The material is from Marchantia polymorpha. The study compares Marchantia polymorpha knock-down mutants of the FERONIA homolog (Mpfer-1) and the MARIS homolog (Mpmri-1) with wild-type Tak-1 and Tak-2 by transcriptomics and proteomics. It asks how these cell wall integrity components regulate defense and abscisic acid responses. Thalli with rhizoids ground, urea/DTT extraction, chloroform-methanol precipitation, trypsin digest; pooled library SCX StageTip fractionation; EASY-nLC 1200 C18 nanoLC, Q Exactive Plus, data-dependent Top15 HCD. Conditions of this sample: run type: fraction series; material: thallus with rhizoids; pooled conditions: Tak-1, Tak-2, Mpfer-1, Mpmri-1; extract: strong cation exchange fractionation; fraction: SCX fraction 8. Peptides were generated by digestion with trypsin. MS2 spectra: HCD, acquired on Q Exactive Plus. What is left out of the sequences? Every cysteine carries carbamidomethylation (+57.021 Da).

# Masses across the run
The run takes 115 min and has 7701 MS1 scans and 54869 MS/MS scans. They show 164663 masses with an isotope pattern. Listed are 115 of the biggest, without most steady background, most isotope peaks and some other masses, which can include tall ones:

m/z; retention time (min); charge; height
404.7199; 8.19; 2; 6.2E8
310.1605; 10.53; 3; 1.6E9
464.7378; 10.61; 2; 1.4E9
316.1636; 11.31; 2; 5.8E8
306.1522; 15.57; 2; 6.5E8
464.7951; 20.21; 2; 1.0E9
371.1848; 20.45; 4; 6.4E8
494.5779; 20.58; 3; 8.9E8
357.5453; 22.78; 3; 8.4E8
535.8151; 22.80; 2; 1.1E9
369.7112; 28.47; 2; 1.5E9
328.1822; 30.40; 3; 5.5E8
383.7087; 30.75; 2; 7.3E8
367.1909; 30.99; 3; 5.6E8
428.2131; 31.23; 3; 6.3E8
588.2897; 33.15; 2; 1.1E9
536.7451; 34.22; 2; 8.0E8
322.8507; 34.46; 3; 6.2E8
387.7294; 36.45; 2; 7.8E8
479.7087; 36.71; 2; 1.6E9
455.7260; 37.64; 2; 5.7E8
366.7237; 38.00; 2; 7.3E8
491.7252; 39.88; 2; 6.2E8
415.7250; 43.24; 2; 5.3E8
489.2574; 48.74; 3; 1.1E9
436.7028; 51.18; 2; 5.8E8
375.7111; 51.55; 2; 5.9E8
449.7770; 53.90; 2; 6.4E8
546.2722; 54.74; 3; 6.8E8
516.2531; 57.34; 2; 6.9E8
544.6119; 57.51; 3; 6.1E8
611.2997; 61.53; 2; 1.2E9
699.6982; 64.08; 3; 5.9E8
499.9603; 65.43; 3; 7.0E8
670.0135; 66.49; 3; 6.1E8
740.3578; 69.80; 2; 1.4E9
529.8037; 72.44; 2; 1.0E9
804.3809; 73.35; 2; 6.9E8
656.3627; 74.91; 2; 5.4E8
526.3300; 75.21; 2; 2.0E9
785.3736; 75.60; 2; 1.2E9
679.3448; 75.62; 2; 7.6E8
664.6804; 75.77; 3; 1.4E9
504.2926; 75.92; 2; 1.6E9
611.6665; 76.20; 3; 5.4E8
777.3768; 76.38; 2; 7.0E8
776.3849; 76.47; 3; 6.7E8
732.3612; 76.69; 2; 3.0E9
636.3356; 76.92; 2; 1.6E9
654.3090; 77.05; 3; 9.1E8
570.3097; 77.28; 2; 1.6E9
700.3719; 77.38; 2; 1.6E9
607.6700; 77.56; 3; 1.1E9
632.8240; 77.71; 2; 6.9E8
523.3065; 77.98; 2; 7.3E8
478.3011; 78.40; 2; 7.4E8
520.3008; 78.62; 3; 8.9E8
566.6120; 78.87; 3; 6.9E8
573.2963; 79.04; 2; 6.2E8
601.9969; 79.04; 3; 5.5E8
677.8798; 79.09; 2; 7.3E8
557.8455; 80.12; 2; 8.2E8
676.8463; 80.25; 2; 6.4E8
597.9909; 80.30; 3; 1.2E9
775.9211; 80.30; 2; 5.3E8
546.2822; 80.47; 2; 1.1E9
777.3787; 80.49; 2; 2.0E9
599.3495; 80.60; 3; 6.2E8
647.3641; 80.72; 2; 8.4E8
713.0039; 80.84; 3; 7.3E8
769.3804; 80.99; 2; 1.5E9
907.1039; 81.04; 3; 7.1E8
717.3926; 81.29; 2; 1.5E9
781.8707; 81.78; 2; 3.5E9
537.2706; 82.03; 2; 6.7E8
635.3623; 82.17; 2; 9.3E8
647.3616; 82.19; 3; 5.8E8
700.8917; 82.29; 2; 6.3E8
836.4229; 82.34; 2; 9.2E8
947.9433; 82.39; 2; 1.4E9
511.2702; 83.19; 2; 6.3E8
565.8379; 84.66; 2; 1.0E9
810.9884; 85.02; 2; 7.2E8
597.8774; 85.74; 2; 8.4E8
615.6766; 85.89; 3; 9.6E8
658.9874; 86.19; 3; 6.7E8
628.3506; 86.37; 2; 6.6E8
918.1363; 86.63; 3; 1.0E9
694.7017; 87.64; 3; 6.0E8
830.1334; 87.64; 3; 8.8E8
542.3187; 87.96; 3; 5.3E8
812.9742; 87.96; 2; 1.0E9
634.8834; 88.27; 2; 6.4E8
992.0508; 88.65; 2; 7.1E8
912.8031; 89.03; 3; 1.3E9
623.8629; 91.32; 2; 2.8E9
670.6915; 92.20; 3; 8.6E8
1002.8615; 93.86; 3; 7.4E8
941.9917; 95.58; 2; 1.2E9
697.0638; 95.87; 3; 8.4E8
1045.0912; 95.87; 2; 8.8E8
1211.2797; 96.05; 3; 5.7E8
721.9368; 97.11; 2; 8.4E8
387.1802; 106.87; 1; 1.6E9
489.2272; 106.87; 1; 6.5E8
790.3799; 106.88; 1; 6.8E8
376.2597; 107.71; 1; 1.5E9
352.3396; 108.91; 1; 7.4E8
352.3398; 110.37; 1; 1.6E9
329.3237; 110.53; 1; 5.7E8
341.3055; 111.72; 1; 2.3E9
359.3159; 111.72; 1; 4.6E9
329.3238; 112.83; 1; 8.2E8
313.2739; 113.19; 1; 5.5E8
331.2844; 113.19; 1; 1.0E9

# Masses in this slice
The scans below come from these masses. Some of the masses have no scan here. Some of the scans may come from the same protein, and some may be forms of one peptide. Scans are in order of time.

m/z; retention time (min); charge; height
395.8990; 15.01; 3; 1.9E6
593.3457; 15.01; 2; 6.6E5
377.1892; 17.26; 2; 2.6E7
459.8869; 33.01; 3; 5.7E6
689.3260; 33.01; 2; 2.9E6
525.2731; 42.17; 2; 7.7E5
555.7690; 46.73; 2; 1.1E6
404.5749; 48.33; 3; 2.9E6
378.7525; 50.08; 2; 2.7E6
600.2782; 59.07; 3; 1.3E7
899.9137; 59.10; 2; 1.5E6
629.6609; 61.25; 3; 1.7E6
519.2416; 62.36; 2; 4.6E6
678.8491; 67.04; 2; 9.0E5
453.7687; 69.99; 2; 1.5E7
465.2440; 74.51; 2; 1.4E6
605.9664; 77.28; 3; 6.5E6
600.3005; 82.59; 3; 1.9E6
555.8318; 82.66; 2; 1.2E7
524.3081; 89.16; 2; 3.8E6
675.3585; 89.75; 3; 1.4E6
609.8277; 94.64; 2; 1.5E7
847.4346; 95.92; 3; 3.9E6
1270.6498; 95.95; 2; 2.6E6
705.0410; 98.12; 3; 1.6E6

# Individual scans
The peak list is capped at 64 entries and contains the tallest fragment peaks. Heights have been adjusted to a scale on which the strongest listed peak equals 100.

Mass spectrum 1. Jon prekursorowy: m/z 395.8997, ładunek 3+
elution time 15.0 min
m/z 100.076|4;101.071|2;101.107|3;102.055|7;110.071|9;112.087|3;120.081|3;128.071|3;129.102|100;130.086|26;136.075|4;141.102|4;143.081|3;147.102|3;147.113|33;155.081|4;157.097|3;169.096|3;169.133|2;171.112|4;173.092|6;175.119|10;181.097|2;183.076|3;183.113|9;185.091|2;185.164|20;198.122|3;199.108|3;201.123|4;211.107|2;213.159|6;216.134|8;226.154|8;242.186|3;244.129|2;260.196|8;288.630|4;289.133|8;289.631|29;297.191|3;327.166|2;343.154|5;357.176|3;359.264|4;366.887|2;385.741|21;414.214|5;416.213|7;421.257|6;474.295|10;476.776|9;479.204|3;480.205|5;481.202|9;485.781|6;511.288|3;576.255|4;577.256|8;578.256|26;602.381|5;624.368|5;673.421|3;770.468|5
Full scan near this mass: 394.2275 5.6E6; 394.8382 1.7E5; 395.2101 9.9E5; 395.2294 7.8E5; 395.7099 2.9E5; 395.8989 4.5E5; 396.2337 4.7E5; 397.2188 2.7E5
Fragment assignments: y1 +K (147.113); y2 +L (260.196); y3 +V (359.264); y4 +D (474.295); y5 +K (602.381); y6 +A (673.421); y7 +P (770.468); y7^2+ (385.741); y8^2+ +A (421.257); y9^2+ +E (485.781); y10^3+ +K (366.887); b2 +SK (216.134); b3^2+ +E (173.092); b4 +A (416.213); b8^2+ (414.214); y1-H2O (129.102); y1-NH3 (130.086); y2-H2O (242.186); y9-H2O^2+ (476.776); b2-H2O (198.122); b2-NH3 (199.108); b3-H2O (327.166); b10-H2O^2+ (511.288); int(PAK) (297.191); int(PAKDVL) (624.368); Imm-K (101.107); Imm-E (102.055)
Candidate: SKEAPAKDVLK - very high

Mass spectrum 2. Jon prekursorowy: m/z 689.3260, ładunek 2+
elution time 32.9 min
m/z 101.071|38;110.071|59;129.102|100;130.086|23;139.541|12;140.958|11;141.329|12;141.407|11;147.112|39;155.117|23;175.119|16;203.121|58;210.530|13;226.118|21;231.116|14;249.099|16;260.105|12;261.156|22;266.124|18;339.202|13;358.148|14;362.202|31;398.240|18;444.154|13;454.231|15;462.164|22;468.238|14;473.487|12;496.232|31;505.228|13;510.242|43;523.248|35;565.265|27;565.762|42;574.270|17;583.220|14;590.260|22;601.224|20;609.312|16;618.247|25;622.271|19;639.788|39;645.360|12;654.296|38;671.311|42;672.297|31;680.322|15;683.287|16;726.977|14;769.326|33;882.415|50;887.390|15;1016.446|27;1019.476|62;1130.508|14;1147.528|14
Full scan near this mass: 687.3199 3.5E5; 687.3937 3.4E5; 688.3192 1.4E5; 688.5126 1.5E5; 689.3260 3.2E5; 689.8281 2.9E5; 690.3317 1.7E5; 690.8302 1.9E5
Fragment assignments: y1 +K (147.112); y2 +N (261.156); y3 +T (362.202); y6 +DYE (769.326); y7 +L (882.415); y8 +H (1019.476); y8^2+ (510.242); y9 +Q (1147.528); y9^2+ (574.270); y10^2+ +M (639.788); b2 +VM (231.116); b4 +QH (496.232); b5 +L (609.312); b8 +DYE (1016.446); y1-H2O (129.102); y1-NH3 (130.086); y9-NH3 (1130.508); y9-H2O^2+ (565.265); y9-NH3^2+ (565.762); a2 (203.121); a4 (468.238); precursor-H2O^2+ (680.322); int(MQ) (260.105); int(QH) (266.124); Imm-Q (101.071); Imm-H (110.071)
Candidate: VMQHLDYETNK - very high

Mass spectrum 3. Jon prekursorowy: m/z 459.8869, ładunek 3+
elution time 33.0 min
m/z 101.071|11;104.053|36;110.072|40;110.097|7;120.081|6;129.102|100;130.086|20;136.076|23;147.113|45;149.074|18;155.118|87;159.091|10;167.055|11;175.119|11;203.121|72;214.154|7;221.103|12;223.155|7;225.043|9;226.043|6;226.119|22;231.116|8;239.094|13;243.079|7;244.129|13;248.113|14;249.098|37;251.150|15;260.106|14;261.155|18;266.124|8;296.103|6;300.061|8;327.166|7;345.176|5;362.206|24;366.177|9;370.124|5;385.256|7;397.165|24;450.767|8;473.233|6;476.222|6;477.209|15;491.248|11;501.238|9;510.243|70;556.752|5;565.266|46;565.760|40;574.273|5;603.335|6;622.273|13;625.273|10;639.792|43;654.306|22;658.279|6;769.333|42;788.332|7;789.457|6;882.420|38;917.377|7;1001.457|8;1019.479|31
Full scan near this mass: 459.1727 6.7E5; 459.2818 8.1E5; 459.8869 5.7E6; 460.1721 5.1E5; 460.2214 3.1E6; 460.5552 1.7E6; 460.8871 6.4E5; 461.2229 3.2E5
The same neutral mass as scan 2, at another charge and at about the same time. Recurring here: scan 2's y2, y3, y6, y7, y8, y8^2+, y9^2+ and y10^2+.
Fragment assignments: y1 +K (147.113); y2 +N (261.155); y3 +T (362.206); y4 +E (491.248); y5 +Y (654.306); y6 +D (769.333); y7 +L (882.420); y8 +H (1019.479); y8^2+ (510.243); y9^2+ +Q (574.273); y10^2+ +M (639.792); b2 +VM (231.116); y1-H2O (129.102); y1-NH3 (130.086); y2-NH3 (244.129); y3-NH3 (345.176); y4-H2O (473.233); y8-H2O^2+ (501.238); y9-H2O^2+ (565.266); y9-NH3^2+ (565.760); a2 (203.121); int(HL-CO) (223.155); int(HL) (251.150); int(MQ) (260.106); int(QH) (266.124); int(HLD) (366.177); int(MQH) (397.165); Imm-Q (101.071); Imm-M (104.053); Imm-H (110.072); Imm-Y (136.076)
Candidate: VMQHLDYETNK - very high

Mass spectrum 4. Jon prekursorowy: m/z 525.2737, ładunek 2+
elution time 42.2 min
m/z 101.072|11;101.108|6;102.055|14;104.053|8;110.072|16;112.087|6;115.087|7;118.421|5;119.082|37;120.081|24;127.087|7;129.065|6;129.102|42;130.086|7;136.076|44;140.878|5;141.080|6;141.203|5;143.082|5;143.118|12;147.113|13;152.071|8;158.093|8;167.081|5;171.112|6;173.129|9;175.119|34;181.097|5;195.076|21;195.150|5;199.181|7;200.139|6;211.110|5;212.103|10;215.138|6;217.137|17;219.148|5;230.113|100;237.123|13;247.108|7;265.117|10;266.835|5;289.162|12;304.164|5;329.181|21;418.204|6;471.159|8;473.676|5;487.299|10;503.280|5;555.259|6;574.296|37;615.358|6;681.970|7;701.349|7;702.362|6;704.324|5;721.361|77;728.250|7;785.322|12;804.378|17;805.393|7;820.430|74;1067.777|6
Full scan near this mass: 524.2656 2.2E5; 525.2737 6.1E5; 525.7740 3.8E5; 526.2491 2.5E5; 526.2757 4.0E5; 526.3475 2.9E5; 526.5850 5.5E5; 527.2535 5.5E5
Fragment assignments: y1 +R (175.119); y2 +N (289.162); y3 +E (418.204); y5 +GV (574.296); y6 +F (721.361); y7 +V (820.430); b2 +TQ (230.113); b3 +V (329.181); y1-NH3 (158.093); b2-H2O (212.103); int(VFG) (304.164); Imm-Q (101.072); Imm-E (102.055); Imm-R-NH3 (112.087); Imm-F (120.081)
Candidate: TQVFGVENR - very high

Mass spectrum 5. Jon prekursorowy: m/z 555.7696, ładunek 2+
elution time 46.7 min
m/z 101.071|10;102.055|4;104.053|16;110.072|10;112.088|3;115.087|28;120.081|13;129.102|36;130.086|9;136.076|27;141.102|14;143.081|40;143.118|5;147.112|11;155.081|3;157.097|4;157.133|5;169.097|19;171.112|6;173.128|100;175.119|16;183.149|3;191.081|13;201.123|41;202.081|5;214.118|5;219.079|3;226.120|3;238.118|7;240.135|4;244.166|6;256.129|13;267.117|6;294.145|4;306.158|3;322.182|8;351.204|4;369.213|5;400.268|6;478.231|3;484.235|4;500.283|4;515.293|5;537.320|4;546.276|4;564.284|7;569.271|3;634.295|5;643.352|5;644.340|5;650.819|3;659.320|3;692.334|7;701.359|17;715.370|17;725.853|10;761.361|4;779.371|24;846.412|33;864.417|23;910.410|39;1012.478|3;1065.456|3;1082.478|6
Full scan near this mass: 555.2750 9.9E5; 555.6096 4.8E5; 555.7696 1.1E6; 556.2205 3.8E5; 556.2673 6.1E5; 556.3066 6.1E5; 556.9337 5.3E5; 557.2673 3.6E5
Fragment assignments: y1 +R (175.119); y4 +LM(+15.99)E (564.284); y5 +Q (692.334); y6 +S (779.371); y7 +M (910.410); b2 +TV (201.123); y4-CH4SO (500.283); y6-CH4SO (715.370); y6-H2O (761.361); y7-CH4SO (846.412); a2 (173.128); Imm-Q (101.071); Imm-E (102.055); Imm-M (104.053); Imm-R-NH3 (112.088)
Candidate: TVMSQLM(+15.99)ER - very high
Likely co-fragmented peptide: GSASNSIWYGEDRPK [z=3] - y1 (147.112); y2 (244.166); y3 (400.268); y4 (515.293); y5 (644.340); y6 (701.359); y7 (864.417)

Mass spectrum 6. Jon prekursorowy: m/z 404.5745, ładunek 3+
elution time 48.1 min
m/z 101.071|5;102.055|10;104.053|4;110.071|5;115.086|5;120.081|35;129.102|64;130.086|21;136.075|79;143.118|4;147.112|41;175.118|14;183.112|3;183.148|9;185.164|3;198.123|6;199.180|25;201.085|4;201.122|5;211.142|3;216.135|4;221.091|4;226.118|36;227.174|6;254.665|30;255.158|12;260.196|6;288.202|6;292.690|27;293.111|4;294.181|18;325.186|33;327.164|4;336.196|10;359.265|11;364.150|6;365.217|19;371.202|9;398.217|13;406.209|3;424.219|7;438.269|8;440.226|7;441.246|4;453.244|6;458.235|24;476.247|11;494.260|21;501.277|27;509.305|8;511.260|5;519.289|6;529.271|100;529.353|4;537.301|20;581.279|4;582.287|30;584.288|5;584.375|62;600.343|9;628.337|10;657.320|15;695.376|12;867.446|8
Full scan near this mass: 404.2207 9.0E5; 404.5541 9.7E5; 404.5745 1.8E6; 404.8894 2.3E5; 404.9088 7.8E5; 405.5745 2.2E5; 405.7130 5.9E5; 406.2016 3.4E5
Fragment assignments: no assignments
Candidate: no reliable match

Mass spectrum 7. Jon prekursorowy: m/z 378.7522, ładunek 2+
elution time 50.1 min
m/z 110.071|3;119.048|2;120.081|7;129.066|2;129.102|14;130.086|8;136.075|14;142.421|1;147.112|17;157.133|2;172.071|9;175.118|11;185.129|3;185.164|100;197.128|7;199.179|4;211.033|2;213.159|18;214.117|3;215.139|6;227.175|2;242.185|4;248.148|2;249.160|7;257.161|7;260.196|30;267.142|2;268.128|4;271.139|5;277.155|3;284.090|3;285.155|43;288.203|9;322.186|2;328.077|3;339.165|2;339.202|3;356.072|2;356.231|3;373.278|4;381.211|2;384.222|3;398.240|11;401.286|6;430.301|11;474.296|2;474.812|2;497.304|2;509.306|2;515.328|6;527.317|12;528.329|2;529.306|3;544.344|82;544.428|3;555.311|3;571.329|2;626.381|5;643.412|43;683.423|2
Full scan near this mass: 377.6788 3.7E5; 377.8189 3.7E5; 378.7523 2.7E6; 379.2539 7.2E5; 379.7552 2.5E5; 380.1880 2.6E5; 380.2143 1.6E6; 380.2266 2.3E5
Fragment assignments: y1 +K (147.112); y2 +L (260.196); y3 +L (373.278); y4 +G (430.301); y5 +N (544.344); y6 +V (643.412); b2 +LV (213.159); b4 +NG (384.222); b5 +L (497.304); y1-H2O (129.102); y1-NH3 (130.086); y2-H2O (242.185); y5-NH3 (527.317); y6-NH3 (626.381); a2 (185.164); int(NG) (172.071); int(LL-CO) (199.179); int(VN) (214.117); int(LL) (227.175); int(VNG) (271.139); int(NGL) (285.155); int(NGLL) (398.240)
Candidate: LVNGLLK - low; alternatively LVNAVLK - low
More than one peptide fits the precursor and some of the fragments.

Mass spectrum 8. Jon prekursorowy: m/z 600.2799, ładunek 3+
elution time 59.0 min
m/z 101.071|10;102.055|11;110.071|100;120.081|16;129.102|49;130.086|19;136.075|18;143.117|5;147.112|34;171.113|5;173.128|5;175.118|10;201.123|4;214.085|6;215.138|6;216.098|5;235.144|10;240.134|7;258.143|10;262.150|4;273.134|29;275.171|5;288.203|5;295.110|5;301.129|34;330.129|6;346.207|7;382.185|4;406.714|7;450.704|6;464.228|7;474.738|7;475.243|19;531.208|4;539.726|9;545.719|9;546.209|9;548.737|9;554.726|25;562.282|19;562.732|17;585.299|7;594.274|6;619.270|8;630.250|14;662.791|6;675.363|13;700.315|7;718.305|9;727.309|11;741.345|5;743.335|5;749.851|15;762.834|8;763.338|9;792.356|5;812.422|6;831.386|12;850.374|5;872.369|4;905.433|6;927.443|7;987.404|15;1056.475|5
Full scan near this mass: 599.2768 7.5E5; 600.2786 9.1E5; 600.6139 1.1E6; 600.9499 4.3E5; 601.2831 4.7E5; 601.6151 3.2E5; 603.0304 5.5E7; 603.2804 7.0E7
Fragment assignments: y1 +K (147.112); y2 +Q (275.171); y3 +A (346.207); y4 +E (475.243); y5 +S (562.282); y6 +L (675.363); y7 +H (812.422); y7^2+ (406.714); y8 +D (927.443); y8^2+ (464.228); y9 +E (1056.475); y10^2+ +L (585.299); y12^2+ +DD (700.315); y13^2+ +V (749.851); y14^2+ +Y (831.386); b2 +HY (301.129); b5 +VDD (630.250); b6 +L (743.335); b7 +E (872.369); b8 +D (987.404); b9^2+ +H (562.732); b10^2+ +L (619.270); b11^2+ +S (662.791); b12^2+ +E (727.309); b13^2+ +A (762.834); y1-H2O (129.102); y1-NH3 (130.086); y2-NH3 (258.143); y13-NH3^2+ (741.345); b3-H2O (382.185); b12-H2O^2+ (718.305); a2 (273.134); precursor-H2O^3+ (594.274); int(LS-CO) (173.128); int(LS) (201.123); int(VDD) (330.129); Imm-Q (101.071); Imm-E (102.055); Imm-H (110.071); Imm-Y (136.075); b13^2+ 13C (763.338)
Candidate: HYVDDLEDHLSEAQK - very high

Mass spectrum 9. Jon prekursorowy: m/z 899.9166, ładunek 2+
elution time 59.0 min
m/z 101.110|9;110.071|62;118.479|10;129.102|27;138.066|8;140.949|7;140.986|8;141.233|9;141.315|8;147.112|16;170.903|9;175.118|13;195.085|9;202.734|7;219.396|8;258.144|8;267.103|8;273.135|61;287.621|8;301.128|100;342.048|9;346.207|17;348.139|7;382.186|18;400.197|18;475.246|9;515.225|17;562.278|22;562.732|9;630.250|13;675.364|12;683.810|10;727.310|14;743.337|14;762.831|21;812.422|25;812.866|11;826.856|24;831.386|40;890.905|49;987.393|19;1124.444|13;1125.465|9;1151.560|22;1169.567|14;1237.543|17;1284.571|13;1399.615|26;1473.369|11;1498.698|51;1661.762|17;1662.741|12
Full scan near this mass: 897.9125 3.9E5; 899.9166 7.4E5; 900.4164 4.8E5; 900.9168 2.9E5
Same neutral mass as scan 8, in a different charge state and at about the same time. Shared peaks include that scan's b13^2+, y1, y3, y4, y5, y6, y7 and y14^2+.
Fragment assignments: y1 +K (147.112); y3 +AQ (346.207); y4 +E (475.246); y5 +S (562.278); y6 +L (675.364); y7 +H (812.422); y10 +LED (1169.567); y12 +DD (1399.615); y13 +V (1498.698); y14 +Y (1661.762); y14^2+ (831.386); b2 +HY (301.128); b3 +V (400.197); b4 +D (515.225); b5 +D (630.250); b6 +L (743.337); b8 +ED (987.393); b9 +H (1124.444); b9^2+ (562.732); b10 +L (1237.543); b12^2+ +SE (727.310); b13^2+ +A (762.831); b14^2+ +Q (826.856); y1-H2O (129.102); y2-NH3 (258.144); y10-H2O (1151.560); b3-H2O (382.186); a2 (273.135); precursor-H2O^2+ (890.905); Imm-H (110.071)
Candidate: HYVDDLEDHLSEAQK - very high

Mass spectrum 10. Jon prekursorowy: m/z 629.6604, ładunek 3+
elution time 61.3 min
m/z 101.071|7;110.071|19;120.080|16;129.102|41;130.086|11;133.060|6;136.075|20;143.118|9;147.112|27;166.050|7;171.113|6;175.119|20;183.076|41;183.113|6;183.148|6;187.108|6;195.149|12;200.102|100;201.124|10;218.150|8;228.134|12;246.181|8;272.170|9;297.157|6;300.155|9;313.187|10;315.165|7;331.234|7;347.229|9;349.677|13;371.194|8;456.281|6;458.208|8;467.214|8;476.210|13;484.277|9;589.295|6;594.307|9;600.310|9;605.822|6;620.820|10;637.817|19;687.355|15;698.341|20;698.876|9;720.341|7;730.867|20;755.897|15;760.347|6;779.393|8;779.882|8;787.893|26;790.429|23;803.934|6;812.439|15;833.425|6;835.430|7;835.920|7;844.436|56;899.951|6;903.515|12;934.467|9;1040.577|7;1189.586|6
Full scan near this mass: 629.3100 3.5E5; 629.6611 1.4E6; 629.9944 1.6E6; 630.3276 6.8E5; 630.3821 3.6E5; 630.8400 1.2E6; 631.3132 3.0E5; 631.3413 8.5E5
Fragment assignments: y1 +K (147.112); y2 +V (246.181); y3 +T (347.229); y8 (790.429); y9 +L (903.515); y10 +H (1040.577); y11^2+ +M(+15.99) (594.307); y12^2+ +S (637.817); y13^2+ +V (687.355); y14^2+ +S (730.867); y15^2+ +N (787.893); y16^2+ +L (844.436); b2 +AQ (200.102); b3 +L (313.187); y1-H2O (129.102); y1-NH3 (130.086); y4-NH3^2+ (201.124); y12-CH4SO^2+ (605.822); y14-CH4SO^2+ (698.876); y15-CH4SO^2+ (755.897); y16-CH4SO^2+ (812.439); y16-H2O^2+ (835.430); y16-NH3^2+ (835.920); y17-NH3^2+ (899.951); b2-NH3 (183.076); int(LG-CO) (143.118); int(LG) (171.113); int(SV) (187.108); int(LN) (228.134); int(LNS-H2O) (297.157); int(LGE) (300.155); int(LNS) (315.165); Imm-Q (101.071); Imm-H (110.071)
Candidate: AQLNSVSM(+15.99)HLGESVATVK - very high

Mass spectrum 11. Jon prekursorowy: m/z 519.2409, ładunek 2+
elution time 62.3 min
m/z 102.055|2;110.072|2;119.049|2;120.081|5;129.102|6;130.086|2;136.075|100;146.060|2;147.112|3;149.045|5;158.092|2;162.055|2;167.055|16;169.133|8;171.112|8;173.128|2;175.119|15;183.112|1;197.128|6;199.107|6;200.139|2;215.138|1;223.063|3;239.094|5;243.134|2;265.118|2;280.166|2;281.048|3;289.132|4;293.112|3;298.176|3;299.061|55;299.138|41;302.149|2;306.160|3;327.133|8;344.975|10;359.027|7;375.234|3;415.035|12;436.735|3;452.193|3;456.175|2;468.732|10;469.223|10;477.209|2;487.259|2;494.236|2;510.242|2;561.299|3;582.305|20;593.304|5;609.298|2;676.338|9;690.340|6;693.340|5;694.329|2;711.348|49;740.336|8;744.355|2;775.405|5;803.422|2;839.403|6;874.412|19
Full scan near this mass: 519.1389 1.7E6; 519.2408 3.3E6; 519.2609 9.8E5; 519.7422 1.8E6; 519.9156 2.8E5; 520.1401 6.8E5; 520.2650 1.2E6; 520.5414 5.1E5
Fragment assignments: y1 +R (175.119); y2 +M (306.160); y3 +Y (469.223); y4 +L (582.305); y5 +E (711.348); y6 +Y (874.412); b2 +YY (327.133); b3 +E (456.175); y1-NH3 (158.092); y2-NH3 (289.132); y3-NH3 (452.193); y5-H2O (693.340); a2 (299.138); int(EL-CO) (215.138); int(EL) (243.134); int(YE-CO) (265.118); int(YE) (293.112); Imm-E (102.055); Imm-Y (136.075)
Candidate: YYELYMR - very high

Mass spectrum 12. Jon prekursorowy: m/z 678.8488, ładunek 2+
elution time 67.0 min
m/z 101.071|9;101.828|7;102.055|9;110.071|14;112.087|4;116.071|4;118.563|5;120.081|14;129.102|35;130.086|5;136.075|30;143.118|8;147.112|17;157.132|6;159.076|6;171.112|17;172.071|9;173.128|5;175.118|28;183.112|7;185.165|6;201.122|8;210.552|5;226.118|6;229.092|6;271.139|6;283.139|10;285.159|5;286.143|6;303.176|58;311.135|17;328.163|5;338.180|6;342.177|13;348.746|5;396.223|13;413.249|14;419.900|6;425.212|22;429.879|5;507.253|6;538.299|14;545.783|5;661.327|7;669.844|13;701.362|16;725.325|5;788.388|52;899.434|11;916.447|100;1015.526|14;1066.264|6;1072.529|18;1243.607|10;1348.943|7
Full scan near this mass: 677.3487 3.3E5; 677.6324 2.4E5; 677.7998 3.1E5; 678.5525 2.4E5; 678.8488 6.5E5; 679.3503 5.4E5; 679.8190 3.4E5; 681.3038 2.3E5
Fragment assignments: y1 +R (175.118); y2 +Y (338.180); y3 +S (425.212); y4 +I (538.299); y5 +Y (701.362); y6 +S (788.388); y7 +Q (916.447); y8 +V (1015.526); y9 +G (1072.529); y11 +GN (1243.607); b2 +LG (171.112); b3 +N (285.159); b4 +G (342.177); y7-NH3 (899.434); a2 (143.118); precursor-H2O^2+ (669.844); int(GN) (172.071); int(IS-CO) (173.128); int(IS-H2O) (183.112); int(IS) (201.122); int(GNG) (229.092); int(NGV) (271.139); int(GNGV) (328.163); Imm-Q (101.071); Imm-R-NH3 (112.087); Imm-Y (136.075)
Candidate: LGNGVQSYISYR - very high

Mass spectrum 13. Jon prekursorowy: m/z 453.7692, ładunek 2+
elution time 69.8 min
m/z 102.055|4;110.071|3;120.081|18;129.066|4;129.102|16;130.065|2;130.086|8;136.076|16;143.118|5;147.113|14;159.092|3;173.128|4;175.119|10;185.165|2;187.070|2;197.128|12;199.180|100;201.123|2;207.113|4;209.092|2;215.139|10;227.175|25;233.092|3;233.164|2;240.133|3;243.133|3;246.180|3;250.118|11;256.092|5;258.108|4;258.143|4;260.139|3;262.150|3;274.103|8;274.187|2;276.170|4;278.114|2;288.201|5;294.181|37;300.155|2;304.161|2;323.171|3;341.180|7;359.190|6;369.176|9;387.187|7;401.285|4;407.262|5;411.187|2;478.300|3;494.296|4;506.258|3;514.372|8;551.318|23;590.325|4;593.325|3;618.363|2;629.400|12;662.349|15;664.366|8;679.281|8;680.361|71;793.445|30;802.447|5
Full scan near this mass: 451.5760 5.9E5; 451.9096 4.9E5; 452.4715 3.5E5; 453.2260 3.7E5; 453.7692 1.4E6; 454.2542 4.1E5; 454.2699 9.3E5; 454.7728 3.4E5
Fragment assignments: y1 +K (147.113); y2 +F (294.181); y3 +I (407.262); y4 +S (494.296); y5 +G (551.318); y6 +E (680.361); y7 +L (793.445); b2 +LL (227.175); y1-H2O (129.102); y1-NH3 (130.086); y2-H2O (276.170); y6-H2O (662.349); a2 (199.180); int(SI-CO) (173.128); int(EG) (187.070); int(SI) (201.123); int(LE-CO) (215.139); int(GSI-H2O) (240.133); int(LE) (243.133); int(EGS-H2O) (256.092); int(GSI) (258.143); int(EGS) (274.103); int(LEG) (300.155); int(LEGS) (387.187); Imm-E (102.055); Imm-F (120.081)
Candidate: LLEGSIFK - very high

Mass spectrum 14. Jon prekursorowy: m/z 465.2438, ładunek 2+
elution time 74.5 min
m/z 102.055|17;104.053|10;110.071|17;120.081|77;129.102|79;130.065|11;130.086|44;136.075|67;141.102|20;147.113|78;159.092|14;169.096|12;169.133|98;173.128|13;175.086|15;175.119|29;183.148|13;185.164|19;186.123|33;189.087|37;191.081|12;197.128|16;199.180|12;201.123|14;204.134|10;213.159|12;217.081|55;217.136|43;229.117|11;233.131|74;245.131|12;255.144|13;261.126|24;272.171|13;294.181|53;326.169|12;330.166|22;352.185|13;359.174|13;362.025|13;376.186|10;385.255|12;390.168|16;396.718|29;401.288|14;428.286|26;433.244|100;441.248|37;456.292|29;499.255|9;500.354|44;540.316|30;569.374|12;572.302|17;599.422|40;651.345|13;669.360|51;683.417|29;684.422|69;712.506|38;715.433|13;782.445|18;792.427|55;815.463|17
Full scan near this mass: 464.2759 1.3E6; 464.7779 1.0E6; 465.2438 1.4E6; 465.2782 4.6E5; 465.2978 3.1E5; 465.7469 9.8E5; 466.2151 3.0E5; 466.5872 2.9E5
Fragment assignments: y1 +K (147.113); y2 +F (294.181); y3 +F (441.248); y4 +V (540.316); y5 +E (669.360); y6 +L (782.445); b2 +M(+15.99)L (261.126); b3 +E (390.168); y1-H2O (129.102); y1-NH3 (130.086); y5-H2O (651.345); b2-CH4SO (197.128); b3-CH4SO (326.169); a2 (233.131); precursor-CH4SO^2+ (433.244); int(EVF) (376.186); Imm-E (102.055); Imm-M (104.053); Imm-F (120.081)
Candidate: M(+15.99)LEVFFK - very high
Likely co-fragmented peptide: LMNLALPR [z=2] - y1 (175.119); b2 (245.131); y2 (272.171); b3 (359.174); y3 (385.255); y4 (456.292); y5 (569.374); y6 (683.417)

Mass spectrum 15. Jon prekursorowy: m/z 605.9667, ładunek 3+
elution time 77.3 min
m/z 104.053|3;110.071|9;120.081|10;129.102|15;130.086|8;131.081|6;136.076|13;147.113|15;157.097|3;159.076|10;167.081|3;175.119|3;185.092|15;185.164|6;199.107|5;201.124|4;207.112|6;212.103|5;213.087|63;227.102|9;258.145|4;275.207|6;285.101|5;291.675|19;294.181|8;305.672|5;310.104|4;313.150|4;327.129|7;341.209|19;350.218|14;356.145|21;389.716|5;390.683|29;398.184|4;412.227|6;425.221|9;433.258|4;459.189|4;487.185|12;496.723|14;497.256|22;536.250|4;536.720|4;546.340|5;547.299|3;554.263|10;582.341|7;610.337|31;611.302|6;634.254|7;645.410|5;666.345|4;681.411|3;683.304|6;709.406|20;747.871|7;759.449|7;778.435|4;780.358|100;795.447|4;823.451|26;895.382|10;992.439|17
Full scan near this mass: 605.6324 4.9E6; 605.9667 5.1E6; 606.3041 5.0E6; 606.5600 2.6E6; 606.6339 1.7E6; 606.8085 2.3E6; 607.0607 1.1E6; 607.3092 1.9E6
Fragment assignments: y1 +K (147.113); y2 +F (294.181); y3 +M (425.221); y4 +E (554.263); y5 +E (683.304); y6 +P (780.358); y6^2+ (390.683); y7 +D (895.382); y8 +P (992.439); y8^2+ (496.723); b3 +LVH (350.218); b4 +M(+15.99) (497.256); b5 +L (610.337); b5^2+ (305.672); b6 +V (709.406); b7 +N (823.451); b7^2+ (412.227); y1-H2O (129.102); y1-NH3 (130.086); y4-H2O (536.250); b4-CH4SO (433.258); b5-CH4SO (546.340); b6-CH4SO (645.410); b7-CH4SO (759.449); a2 (185.164); a5 (582.341); a6 (681.411); int(PD-CO) (185.092); int(PE-CO) (199.107); int(NP) (212.103); int(PD) (213.087); int(PE) (227.102); int(HM(+15.99)) (285.101); int(NPD) (327.129); int(PEE) (356.145); int(HM(+15.99)L) (398.184); int(PEEM) (487.185); int(PEEMF) (634.254); Imm-M (104.053); Imm-H (110.071); Imm-F (120.081)
Candidate: LVHM(+15.99)LVNPDPEEMFK isolated at M+1 - very high

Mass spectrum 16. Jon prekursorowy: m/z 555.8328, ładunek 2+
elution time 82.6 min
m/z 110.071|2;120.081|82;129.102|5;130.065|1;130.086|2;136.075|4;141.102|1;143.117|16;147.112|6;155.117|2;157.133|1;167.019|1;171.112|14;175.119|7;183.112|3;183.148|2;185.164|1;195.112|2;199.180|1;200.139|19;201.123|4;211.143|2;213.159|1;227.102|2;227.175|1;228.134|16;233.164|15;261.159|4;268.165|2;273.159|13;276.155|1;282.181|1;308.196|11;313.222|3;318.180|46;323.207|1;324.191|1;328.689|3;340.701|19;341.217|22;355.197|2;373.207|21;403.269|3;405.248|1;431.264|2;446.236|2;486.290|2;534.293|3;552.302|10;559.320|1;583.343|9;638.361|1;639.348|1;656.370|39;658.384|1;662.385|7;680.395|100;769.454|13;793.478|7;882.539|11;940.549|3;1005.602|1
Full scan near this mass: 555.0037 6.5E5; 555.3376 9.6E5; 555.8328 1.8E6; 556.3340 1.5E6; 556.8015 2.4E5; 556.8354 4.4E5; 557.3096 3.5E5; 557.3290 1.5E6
Fragment assignments: y1 +K (147.112); y2 +E (276.155); y3 +P (373.207); y4 +L (486.290); y5 +P (583.343); y6 +P (680.395); y6^2+ (340.701); y7 +I (793.478); y8 +F (940.549); b2 +GL (171.112); b3 +F (318.180); b4 +I (431.264); y1-H2O (129.102); y1-NH3 (130.086); y3-H2O (355.197); y6-H2O (662.385); a2 (143.117); a4 (403.269); int(IP-CO) (183.148); int(PP) (195.112); int(IP) (211.143); int(PE) (227.102); int(LF-CO) (233.164); int(LF) (261.159); int(IPP) (308.196); int(PPLP) (405.248); int(PPLPE) (534.293); Imm-F (120.081)
Candidate: GLFIPPLPEK - very high

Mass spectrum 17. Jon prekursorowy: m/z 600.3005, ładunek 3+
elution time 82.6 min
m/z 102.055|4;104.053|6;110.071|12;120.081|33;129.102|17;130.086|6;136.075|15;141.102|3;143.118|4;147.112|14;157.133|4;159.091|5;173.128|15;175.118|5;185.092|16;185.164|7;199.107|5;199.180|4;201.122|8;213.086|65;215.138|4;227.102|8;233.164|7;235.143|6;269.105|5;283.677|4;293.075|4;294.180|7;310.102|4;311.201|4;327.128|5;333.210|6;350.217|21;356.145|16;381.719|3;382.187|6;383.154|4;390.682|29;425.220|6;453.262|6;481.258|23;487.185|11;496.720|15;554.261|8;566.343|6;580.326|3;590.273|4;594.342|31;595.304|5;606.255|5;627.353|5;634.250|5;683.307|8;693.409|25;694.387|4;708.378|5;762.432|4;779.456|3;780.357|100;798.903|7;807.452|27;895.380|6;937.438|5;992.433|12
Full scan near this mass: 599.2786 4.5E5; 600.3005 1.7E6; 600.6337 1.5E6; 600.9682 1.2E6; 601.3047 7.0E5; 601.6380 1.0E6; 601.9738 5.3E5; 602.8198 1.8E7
Fragment assignments: y1 +K (147.112); y2 +F (294.180); y3 +M (425.220); y4 +E (554.261); y5 +E (683.307); y6 +P (780.357); y6^2+ (390.682); y7 +D (895.380); y8 +P (992.433); y8^2+ (496.720); b3 +LVH (350.217); b4 +M (481.258); b5 +L (594.342); b6 +V (693.409); b7 +N (807.452); y1-H2O (129.102); y1-NH3 (130.086); a2 (185.164); a4 (453.262); a5 (566.343); a7 (779.456); int(PD-CO) (185.092); int(PE-CO) (199.107); int(PD) (213.086); int(PE) (227.102); int(HM) (269.105); int(NPD) (327.128); int(PEE) (356.145); int(HML) (382.187); int(PEEM) (487.185); int(PEEMF) (634.250); Imm-E (102.055); Imm-M (104.053); Imm-H (110.071); Imm-F (120.081)
Candidate: LVHMLVNPDPEEMFK - very high

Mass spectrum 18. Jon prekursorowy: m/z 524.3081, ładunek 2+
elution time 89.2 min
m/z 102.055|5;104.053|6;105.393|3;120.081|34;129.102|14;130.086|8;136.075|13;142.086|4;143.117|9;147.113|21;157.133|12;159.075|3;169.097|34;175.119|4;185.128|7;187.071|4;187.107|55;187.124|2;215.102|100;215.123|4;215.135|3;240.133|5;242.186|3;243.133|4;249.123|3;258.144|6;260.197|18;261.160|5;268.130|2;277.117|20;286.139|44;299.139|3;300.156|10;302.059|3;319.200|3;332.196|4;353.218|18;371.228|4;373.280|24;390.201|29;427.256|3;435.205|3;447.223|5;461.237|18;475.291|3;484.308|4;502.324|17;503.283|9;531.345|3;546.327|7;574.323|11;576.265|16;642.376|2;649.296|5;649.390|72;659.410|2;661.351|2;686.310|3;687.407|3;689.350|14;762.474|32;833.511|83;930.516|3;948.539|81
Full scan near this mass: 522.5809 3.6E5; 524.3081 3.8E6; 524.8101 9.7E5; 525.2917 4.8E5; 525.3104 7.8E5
Fragment assignments: y1 +K (147.113); y2 +L (260.197); y3 +L (373.280); y4 +E (502.324); y5 +F (649.390); y6 +L (762.474); y7 +A (833.511); y8 +D (948.539); b2 +VD (215.102); b3 +A (286.139); y1-H2O (129.102); y1-NH3 (130.086); y2-H2O (242.186); y4-H2O (484.308); b3-H2O (268.130); a2 (187.107); a3 (258.144); int(AL-CO) (157.133); int(DA-CO) (159.075); int(AL) (185.128); int(DA) (187.071); int(EL) (243.133); int(FE-CO) (249.123); int(LF) (261.160); int(FE) (277.117); int(DAL) (300.156); int(ALF) (332.196); int(LFE) (390.201); int(DALF) (447.223); int(ALFE) (461.237); int(LFEL) (503.283); Imm-E (102.055); Imm-F (120.081)
Candidate: VDALFELLK - very high

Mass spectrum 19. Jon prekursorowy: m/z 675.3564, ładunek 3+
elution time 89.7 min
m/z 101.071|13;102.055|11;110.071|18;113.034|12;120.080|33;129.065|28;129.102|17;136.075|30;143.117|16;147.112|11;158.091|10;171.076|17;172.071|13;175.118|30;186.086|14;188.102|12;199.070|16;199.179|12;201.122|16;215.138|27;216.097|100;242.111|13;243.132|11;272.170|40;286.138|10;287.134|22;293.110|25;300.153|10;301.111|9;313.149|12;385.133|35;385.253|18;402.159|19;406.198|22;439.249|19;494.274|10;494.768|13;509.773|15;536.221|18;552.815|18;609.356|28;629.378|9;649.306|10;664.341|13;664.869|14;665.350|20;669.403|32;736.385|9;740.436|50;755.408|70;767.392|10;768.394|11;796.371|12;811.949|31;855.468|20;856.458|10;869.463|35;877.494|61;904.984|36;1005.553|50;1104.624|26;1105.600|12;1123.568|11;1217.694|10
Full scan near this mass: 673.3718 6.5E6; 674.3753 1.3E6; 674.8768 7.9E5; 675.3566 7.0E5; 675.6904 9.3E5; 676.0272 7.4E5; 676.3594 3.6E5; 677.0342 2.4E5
Fragment assignments: y1 +R (175.118); y2 +P (272.170); y3 +L (385.253); y6 +GNI (669.403); y7 +A (740.436); y8 +H (877.494); y8^2+ (439.249); y9 +Q (1005.553); y10 +V (1104.624); y10^2+ (552.815); y11 +L (1217.694); y11^2+ (609.356); y13^2+ +YE (755.408); y14^2+ +L (811.949); y15^2+ +D (869.463); y16^2+ +A (904.984); b2 +TN (216.097); b3 +A (287.134); b4 +D (402.159); y1-NH3 (158.091); y9-NH3^2+ (494.768); y12-H2O^2+ (664.869); b2-NH3 (199.070); b4-NH3 (385.133); a2 (188.102); int(AG) (129.065); int(GN) (172.071); int(NA) (186.086); int(EL-CO) (215.138); int(EL) (243.132); int(YE) (293.110); int(ADL) (300.153); int(NAD) (301.111); int(LYE) (406.198); Imm-Q (101.071); Imm-E (102.055); Imm-H (110.071); Imm-Y (136.075)
Candidate: TNADLYELVQHAGNILPR - very high

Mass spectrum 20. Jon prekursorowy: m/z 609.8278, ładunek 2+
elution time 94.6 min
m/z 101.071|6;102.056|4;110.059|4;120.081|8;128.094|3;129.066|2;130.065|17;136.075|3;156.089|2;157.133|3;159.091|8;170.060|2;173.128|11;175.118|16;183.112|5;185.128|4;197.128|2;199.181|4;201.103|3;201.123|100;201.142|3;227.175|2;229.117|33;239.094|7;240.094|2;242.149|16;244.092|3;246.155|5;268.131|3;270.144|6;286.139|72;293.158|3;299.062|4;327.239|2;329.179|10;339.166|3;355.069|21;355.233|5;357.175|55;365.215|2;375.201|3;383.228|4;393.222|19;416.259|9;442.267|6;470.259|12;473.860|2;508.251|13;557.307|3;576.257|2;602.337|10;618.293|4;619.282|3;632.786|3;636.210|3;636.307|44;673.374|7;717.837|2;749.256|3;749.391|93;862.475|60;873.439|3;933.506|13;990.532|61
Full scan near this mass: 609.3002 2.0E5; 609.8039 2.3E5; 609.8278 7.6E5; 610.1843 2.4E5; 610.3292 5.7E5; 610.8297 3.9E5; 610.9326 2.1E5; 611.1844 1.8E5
Fragment assignments: y1 +R (175.118); y2 +A (246.155); y3 +F (393.222); y4 +D (508.251); y5 +Q (636.307); y6 +L (749.391); y6^2+ (375.201); y7 +I (862.475); y8 +A (933.506); y9 +G (990.532); b2 +DL (229.117); b3 +G (286.139); b4 +A (357.175); b5 +I (470.259); y5-H2O (618.293); y5-NH3 (619.282); b3-H2O (268.131); b4-H2O (339.166); a2 (201.123); a4 (329.179); a5 (442.267); int(GA) (129.066); int(AI-CO) (157.133); int(AI) (185.128); int(IL-CO) (199.181); int(IL) (227.175); int(LQ) (242.149); int(QD) (244.092); int(ILQ) (355.233); Imm-Q (101.071); Imm-F (120.081)
Candidate: DLGAILQDFAR - very high

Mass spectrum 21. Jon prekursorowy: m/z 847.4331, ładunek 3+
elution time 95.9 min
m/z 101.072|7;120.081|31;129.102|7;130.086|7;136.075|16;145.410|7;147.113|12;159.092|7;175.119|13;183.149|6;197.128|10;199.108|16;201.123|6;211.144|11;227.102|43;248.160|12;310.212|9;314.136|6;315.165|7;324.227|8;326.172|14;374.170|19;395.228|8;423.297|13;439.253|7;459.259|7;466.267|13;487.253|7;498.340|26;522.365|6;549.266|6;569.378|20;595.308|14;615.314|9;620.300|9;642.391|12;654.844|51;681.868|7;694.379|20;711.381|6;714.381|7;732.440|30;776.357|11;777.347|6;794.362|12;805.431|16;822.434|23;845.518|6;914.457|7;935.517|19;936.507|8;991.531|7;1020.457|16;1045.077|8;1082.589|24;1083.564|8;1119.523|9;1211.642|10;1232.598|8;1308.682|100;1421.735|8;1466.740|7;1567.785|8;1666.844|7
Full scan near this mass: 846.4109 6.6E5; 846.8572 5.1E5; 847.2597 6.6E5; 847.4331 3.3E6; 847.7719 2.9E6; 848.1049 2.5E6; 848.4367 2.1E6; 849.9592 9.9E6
Fragment assignments: y1 +K (147.113); y2 +T (248.160); y3 +F (395.228); y4 +A (466.267); y5 +E (595.308); y6 +V (694.379); y7 +Q (822.434); y8 +L (935.517); y9 +F (1082.589); y11 +PE (1308.682); y11^2+ (654.844); y12^2+ +L (711.381); b2 +LS (201.123); b3 +N (315.165); b5 +YA (549.266); b6 +A (620.300); b8 +SS (794.362); b10 +PE (1020.457); b11 +V (1119.523); y1-H2O (129.102); y1-NH3 (130.086); y8-H2O^2+ (459.259); b8-H2O (776.357); b8-NH3 (777.347); int(LP-CO) (183.149); int(PE-CO) (199.108); int(LP) (211.144); int(PE) (227.102); int(VLP) (310.212); int(SPE) (314.136); int(PEV) (326.172); int(PEF) (374.170); int(PEVL) (439.253); int(LPEF) (487.253); int(PEFLQ) (615.314); int(PEFLQV) (714.381); Imm-Q (101.072); Imm-F (120.081); Imm-Y (136.075)
Candidate: LSNYAASSPEVLPEFLQVEAFTK - very high

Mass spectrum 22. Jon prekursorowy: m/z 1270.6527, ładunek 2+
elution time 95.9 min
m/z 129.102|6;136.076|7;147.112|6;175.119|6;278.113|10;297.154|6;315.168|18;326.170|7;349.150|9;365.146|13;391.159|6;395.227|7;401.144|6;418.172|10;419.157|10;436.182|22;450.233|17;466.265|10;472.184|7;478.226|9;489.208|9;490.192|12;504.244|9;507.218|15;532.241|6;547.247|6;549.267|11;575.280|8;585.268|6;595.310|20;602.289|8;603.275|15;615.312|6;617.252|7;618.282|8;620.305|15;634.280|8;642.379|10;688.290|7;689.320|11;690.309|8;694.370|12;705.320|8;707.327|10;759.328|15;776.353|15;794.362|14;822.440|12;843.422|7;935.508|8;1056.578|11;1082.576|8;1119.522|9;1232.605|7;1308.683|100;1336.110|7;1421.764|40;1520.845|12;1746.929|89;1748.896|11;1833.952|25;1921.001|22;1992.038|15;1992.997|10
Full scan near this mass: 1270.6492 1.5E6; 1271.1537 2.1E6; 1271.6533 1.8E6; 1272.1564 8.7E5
The same neutral mass as scan 21, at another charge and at about the same time. Recurring here: that scan's y3, y4, y5, y6, y7, y8, y9 and y11.
Fragment assignments: y1 +K (147.112); y3 +FT (395.227); y4 +A (466.265); y5 +E (595.310); y6 +V (694.370); y7 +Q (822.440); y8 +L (935.508); y9 +F (1082.576); y11 +PE (1308.683); y12 +L (1421.764); y13 +V (1520.845); y15 +PE (1746.929); y16 +S (1833.952); y17 +S (1921.001); y18 +A (1992.038); b3 +LSN (315.168); b4 +Y (478.226); b5 +A (549.267); b6 +A (620.305); b7 +S (707.327); b8 +S (794.362); b11 +PEV (1119.522); b12 +L (1232.605); y1-H2O (129.102); b3-H2O (297.154); b5-NH3 (532.241); b6-H2O (602.289); b6-NH3 (603.275); b7-H2O (689.320); b7-NH3 (690.309); b8-H2O (776.353); a4 (450.233); int(NY) (278.113); int(PEV) (326.170); int(NYA) (349.150); int(SNY) (365.146); int(SNYA) (436.182); int(PEFLQ) (615.312); Imm-Y (136.076)
Candidate: LSNYAASSPEVLPEFLQVEAFTK - very high

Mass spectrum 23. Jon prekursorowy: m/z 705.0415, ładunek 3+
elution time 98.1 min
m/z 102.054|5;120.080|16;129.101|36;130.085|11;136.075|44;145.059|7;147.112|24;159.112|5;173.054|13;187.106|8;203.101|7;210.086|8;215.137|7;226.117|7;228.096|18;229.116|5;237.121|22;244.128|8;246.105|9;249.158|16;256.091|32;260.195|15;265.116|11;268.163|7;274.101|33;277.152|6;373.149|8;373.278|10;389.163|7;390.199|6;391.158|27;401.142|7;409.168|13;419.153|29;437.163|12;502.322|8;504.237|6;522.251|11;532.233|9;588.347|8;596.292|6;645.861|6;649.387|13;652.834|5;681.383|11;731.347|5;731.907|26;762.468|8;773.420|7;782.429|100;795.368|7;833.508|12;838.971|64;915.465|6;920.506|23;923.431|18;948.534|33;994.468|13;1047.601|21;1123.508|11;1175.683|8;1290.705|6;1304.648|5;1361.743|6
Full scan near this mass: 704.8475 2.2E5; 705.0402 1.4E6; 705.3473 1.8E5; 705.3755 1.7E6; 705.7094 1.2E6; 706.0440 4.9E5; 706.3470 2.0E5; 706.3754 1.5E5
Against scan 18, this peptide measures about 1065.50 Da heavier. Shared peaks include scan 18's y1, y2, y3, y4, y5, y6, y7 and y8.
Fragment assignments: y1 +K (147.112); y2 +L (260.195); y3 +L (373.278); y4 +E (502.322); y5 +F (649.387); y6 +L (762.468); y7 +A (833.508); y8 +D (948.534); y9 +V (1047.601); y10^2+ +K (588.347); y11^2+ +D (645.861); y12^2+ +A (681.383); y13^2+ +T (731.907); y14^2+ +T (782.429); y15^2+ +I (838.971); y16^2+ +Y (920.506); b2 +N(+0.98)G (173.054); b3 +T (274.101); b4 +Y (437.163); y1-H2O (129.101); y1-NH3 (130.085); y14-H2O^2+ (773.420); b3-H2O (256.091); b4-H2O (419.153); b5-H2O (532.233); a2 (145.059); a3 (246.105); a4 (409.168); int(TT) (203.101); int(IT) (215.137); int(TY-CO) (237.121); int(DK) (244.128); int(YI-CO) (249.158); int(TY) (265.116); int(YI) (277.152); int(TTAD) (389.163); int(LFE) (390.199); Imm-E (102.054); Imm-F (120.080); Imm-Y (136.075)
Candidate: N(+0.98)GTYITTADKVDALFELLK - very high

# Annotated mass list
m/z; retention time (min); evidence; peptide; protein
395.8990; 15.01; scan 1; SKEAPAKDVLK; Vacuolar protein sorting-associated protein 35 (A0AAF6B2X3)
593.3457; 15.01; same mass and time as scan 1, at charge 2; SKEAPAKDVLK; Vacuolar protein sorting-associated protein 35 (A0AAF6B2X3)
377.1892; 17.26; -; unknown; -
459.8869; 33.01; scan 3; VMQHLDYETNK; Vacuolar protein sorting-associated protein 35 (A0AAF6B2X3)
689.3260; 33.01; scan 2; VMQHLDYETNK; Vacuolar protein sorting-associated protein 35 (A0AAF6B2X3)
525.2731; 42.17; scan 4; TQVFGVENR; Vacuolar protein sorting-associated protein 35 (A0AAF6B2X3)
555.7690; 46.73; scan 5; TVMSQLM(+15.99)ER; Vacuolar protein sorting-associated protein 35 (A0AAF6B2X3)
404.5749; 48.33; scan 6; unknown; -
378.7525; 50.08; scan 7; LVNGLLK (uncertain); Uncharacterized protein (A0A176VCH2), if the peptide is right
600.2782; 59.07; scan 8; HYVDDLEDHLSEAQK; PX domain-containing protein (A0A176W022)
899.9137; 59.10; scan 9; HYVDDLEDHLSEAQK; PX domain-containing protein (A0A176W022)
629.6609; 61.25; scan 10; AQLNSVSM(+15.99)HLGESVATVK; Uncharacterized protein (A0A176VCH2)
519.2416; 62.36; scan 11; YYELYMR; Vacuolar protein sorting-associated protein 35 (A0AAF6B2X3)
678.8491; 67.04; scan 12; LGNGVQSYISYR; PX domain-containing protein (A0A176W022)
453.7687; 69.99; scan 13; LLEGSIFK; PX domain-containing protein (A0A176W022)
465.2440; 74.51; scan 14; M(+15.99)LEVFFK; Vacuolar protein sorting-associated protein 35 (A0AAF6B2X3)
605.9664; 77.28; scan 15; LVHM(+15.99)LVNPDPEEMFK isolated at M+1; Vacuolar protein sorting-associated protein 35 (A0AAF6B2X3)
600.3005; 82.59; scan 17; LVHMLVNPDPEEMFK; Vacuolar protein sorting-associated protein 35 (A0AAF6B2X3)
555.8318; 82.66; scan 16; GLFIPPLPEK; PX domain-containing protein (A0A176W022)
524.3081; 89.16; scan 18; VDALFELLK; Vacuolar protein sorting-associated protein 35 (A0AAF6B2X3)
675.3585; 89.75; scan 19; TNADLYELVQHAGNILPR; Vacuolar protein sorting-associated protein 35 (A0AAF6B2X3)
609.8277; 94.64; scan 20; DLGAILQDFAR; PX domain-containing protein (A0A176W022)
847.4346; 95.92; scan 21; LSNYAASSPEVLPEFLQVEAFTK; Vacuolar protein sorting-associated protein 35 (A0AAF6B2X3)
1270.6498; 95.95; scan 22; LSNYAASSPEVLPEFLQVEAFTK; Vacuolar protein sorting-associated protein 35 (A0AAF6B2X3)
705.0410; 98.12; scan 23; N(+0.98)GTYITTADKVDALFELLK; Vacuolar protein sorting-associated protein 35 (A0AAF6B2X3)

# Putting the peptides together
- Scans 1, 2, 3, 4, 5, 11, 14, 15, 17, 18, 19, 21, 22 and 23: 11 peptides of Vacuolar protein sorting-associated protein 35 (Mp_3g20440, A0AAF6B2X3). These scans cover residues 65-71, 78-84, 92-109, 123-133, 298-329, 423-433, 446-464, 494-508 and 634-642 of its 793 residues.
- Scans 8, 9, 12, 13, 16 and 20: 5 peptides of PX domain-containing protein (AXG93_2145s1210, A0A176W022). These scans cover residues 43-54, 91-100, 157-164, 204-218 and 394-404 of its 439 residues.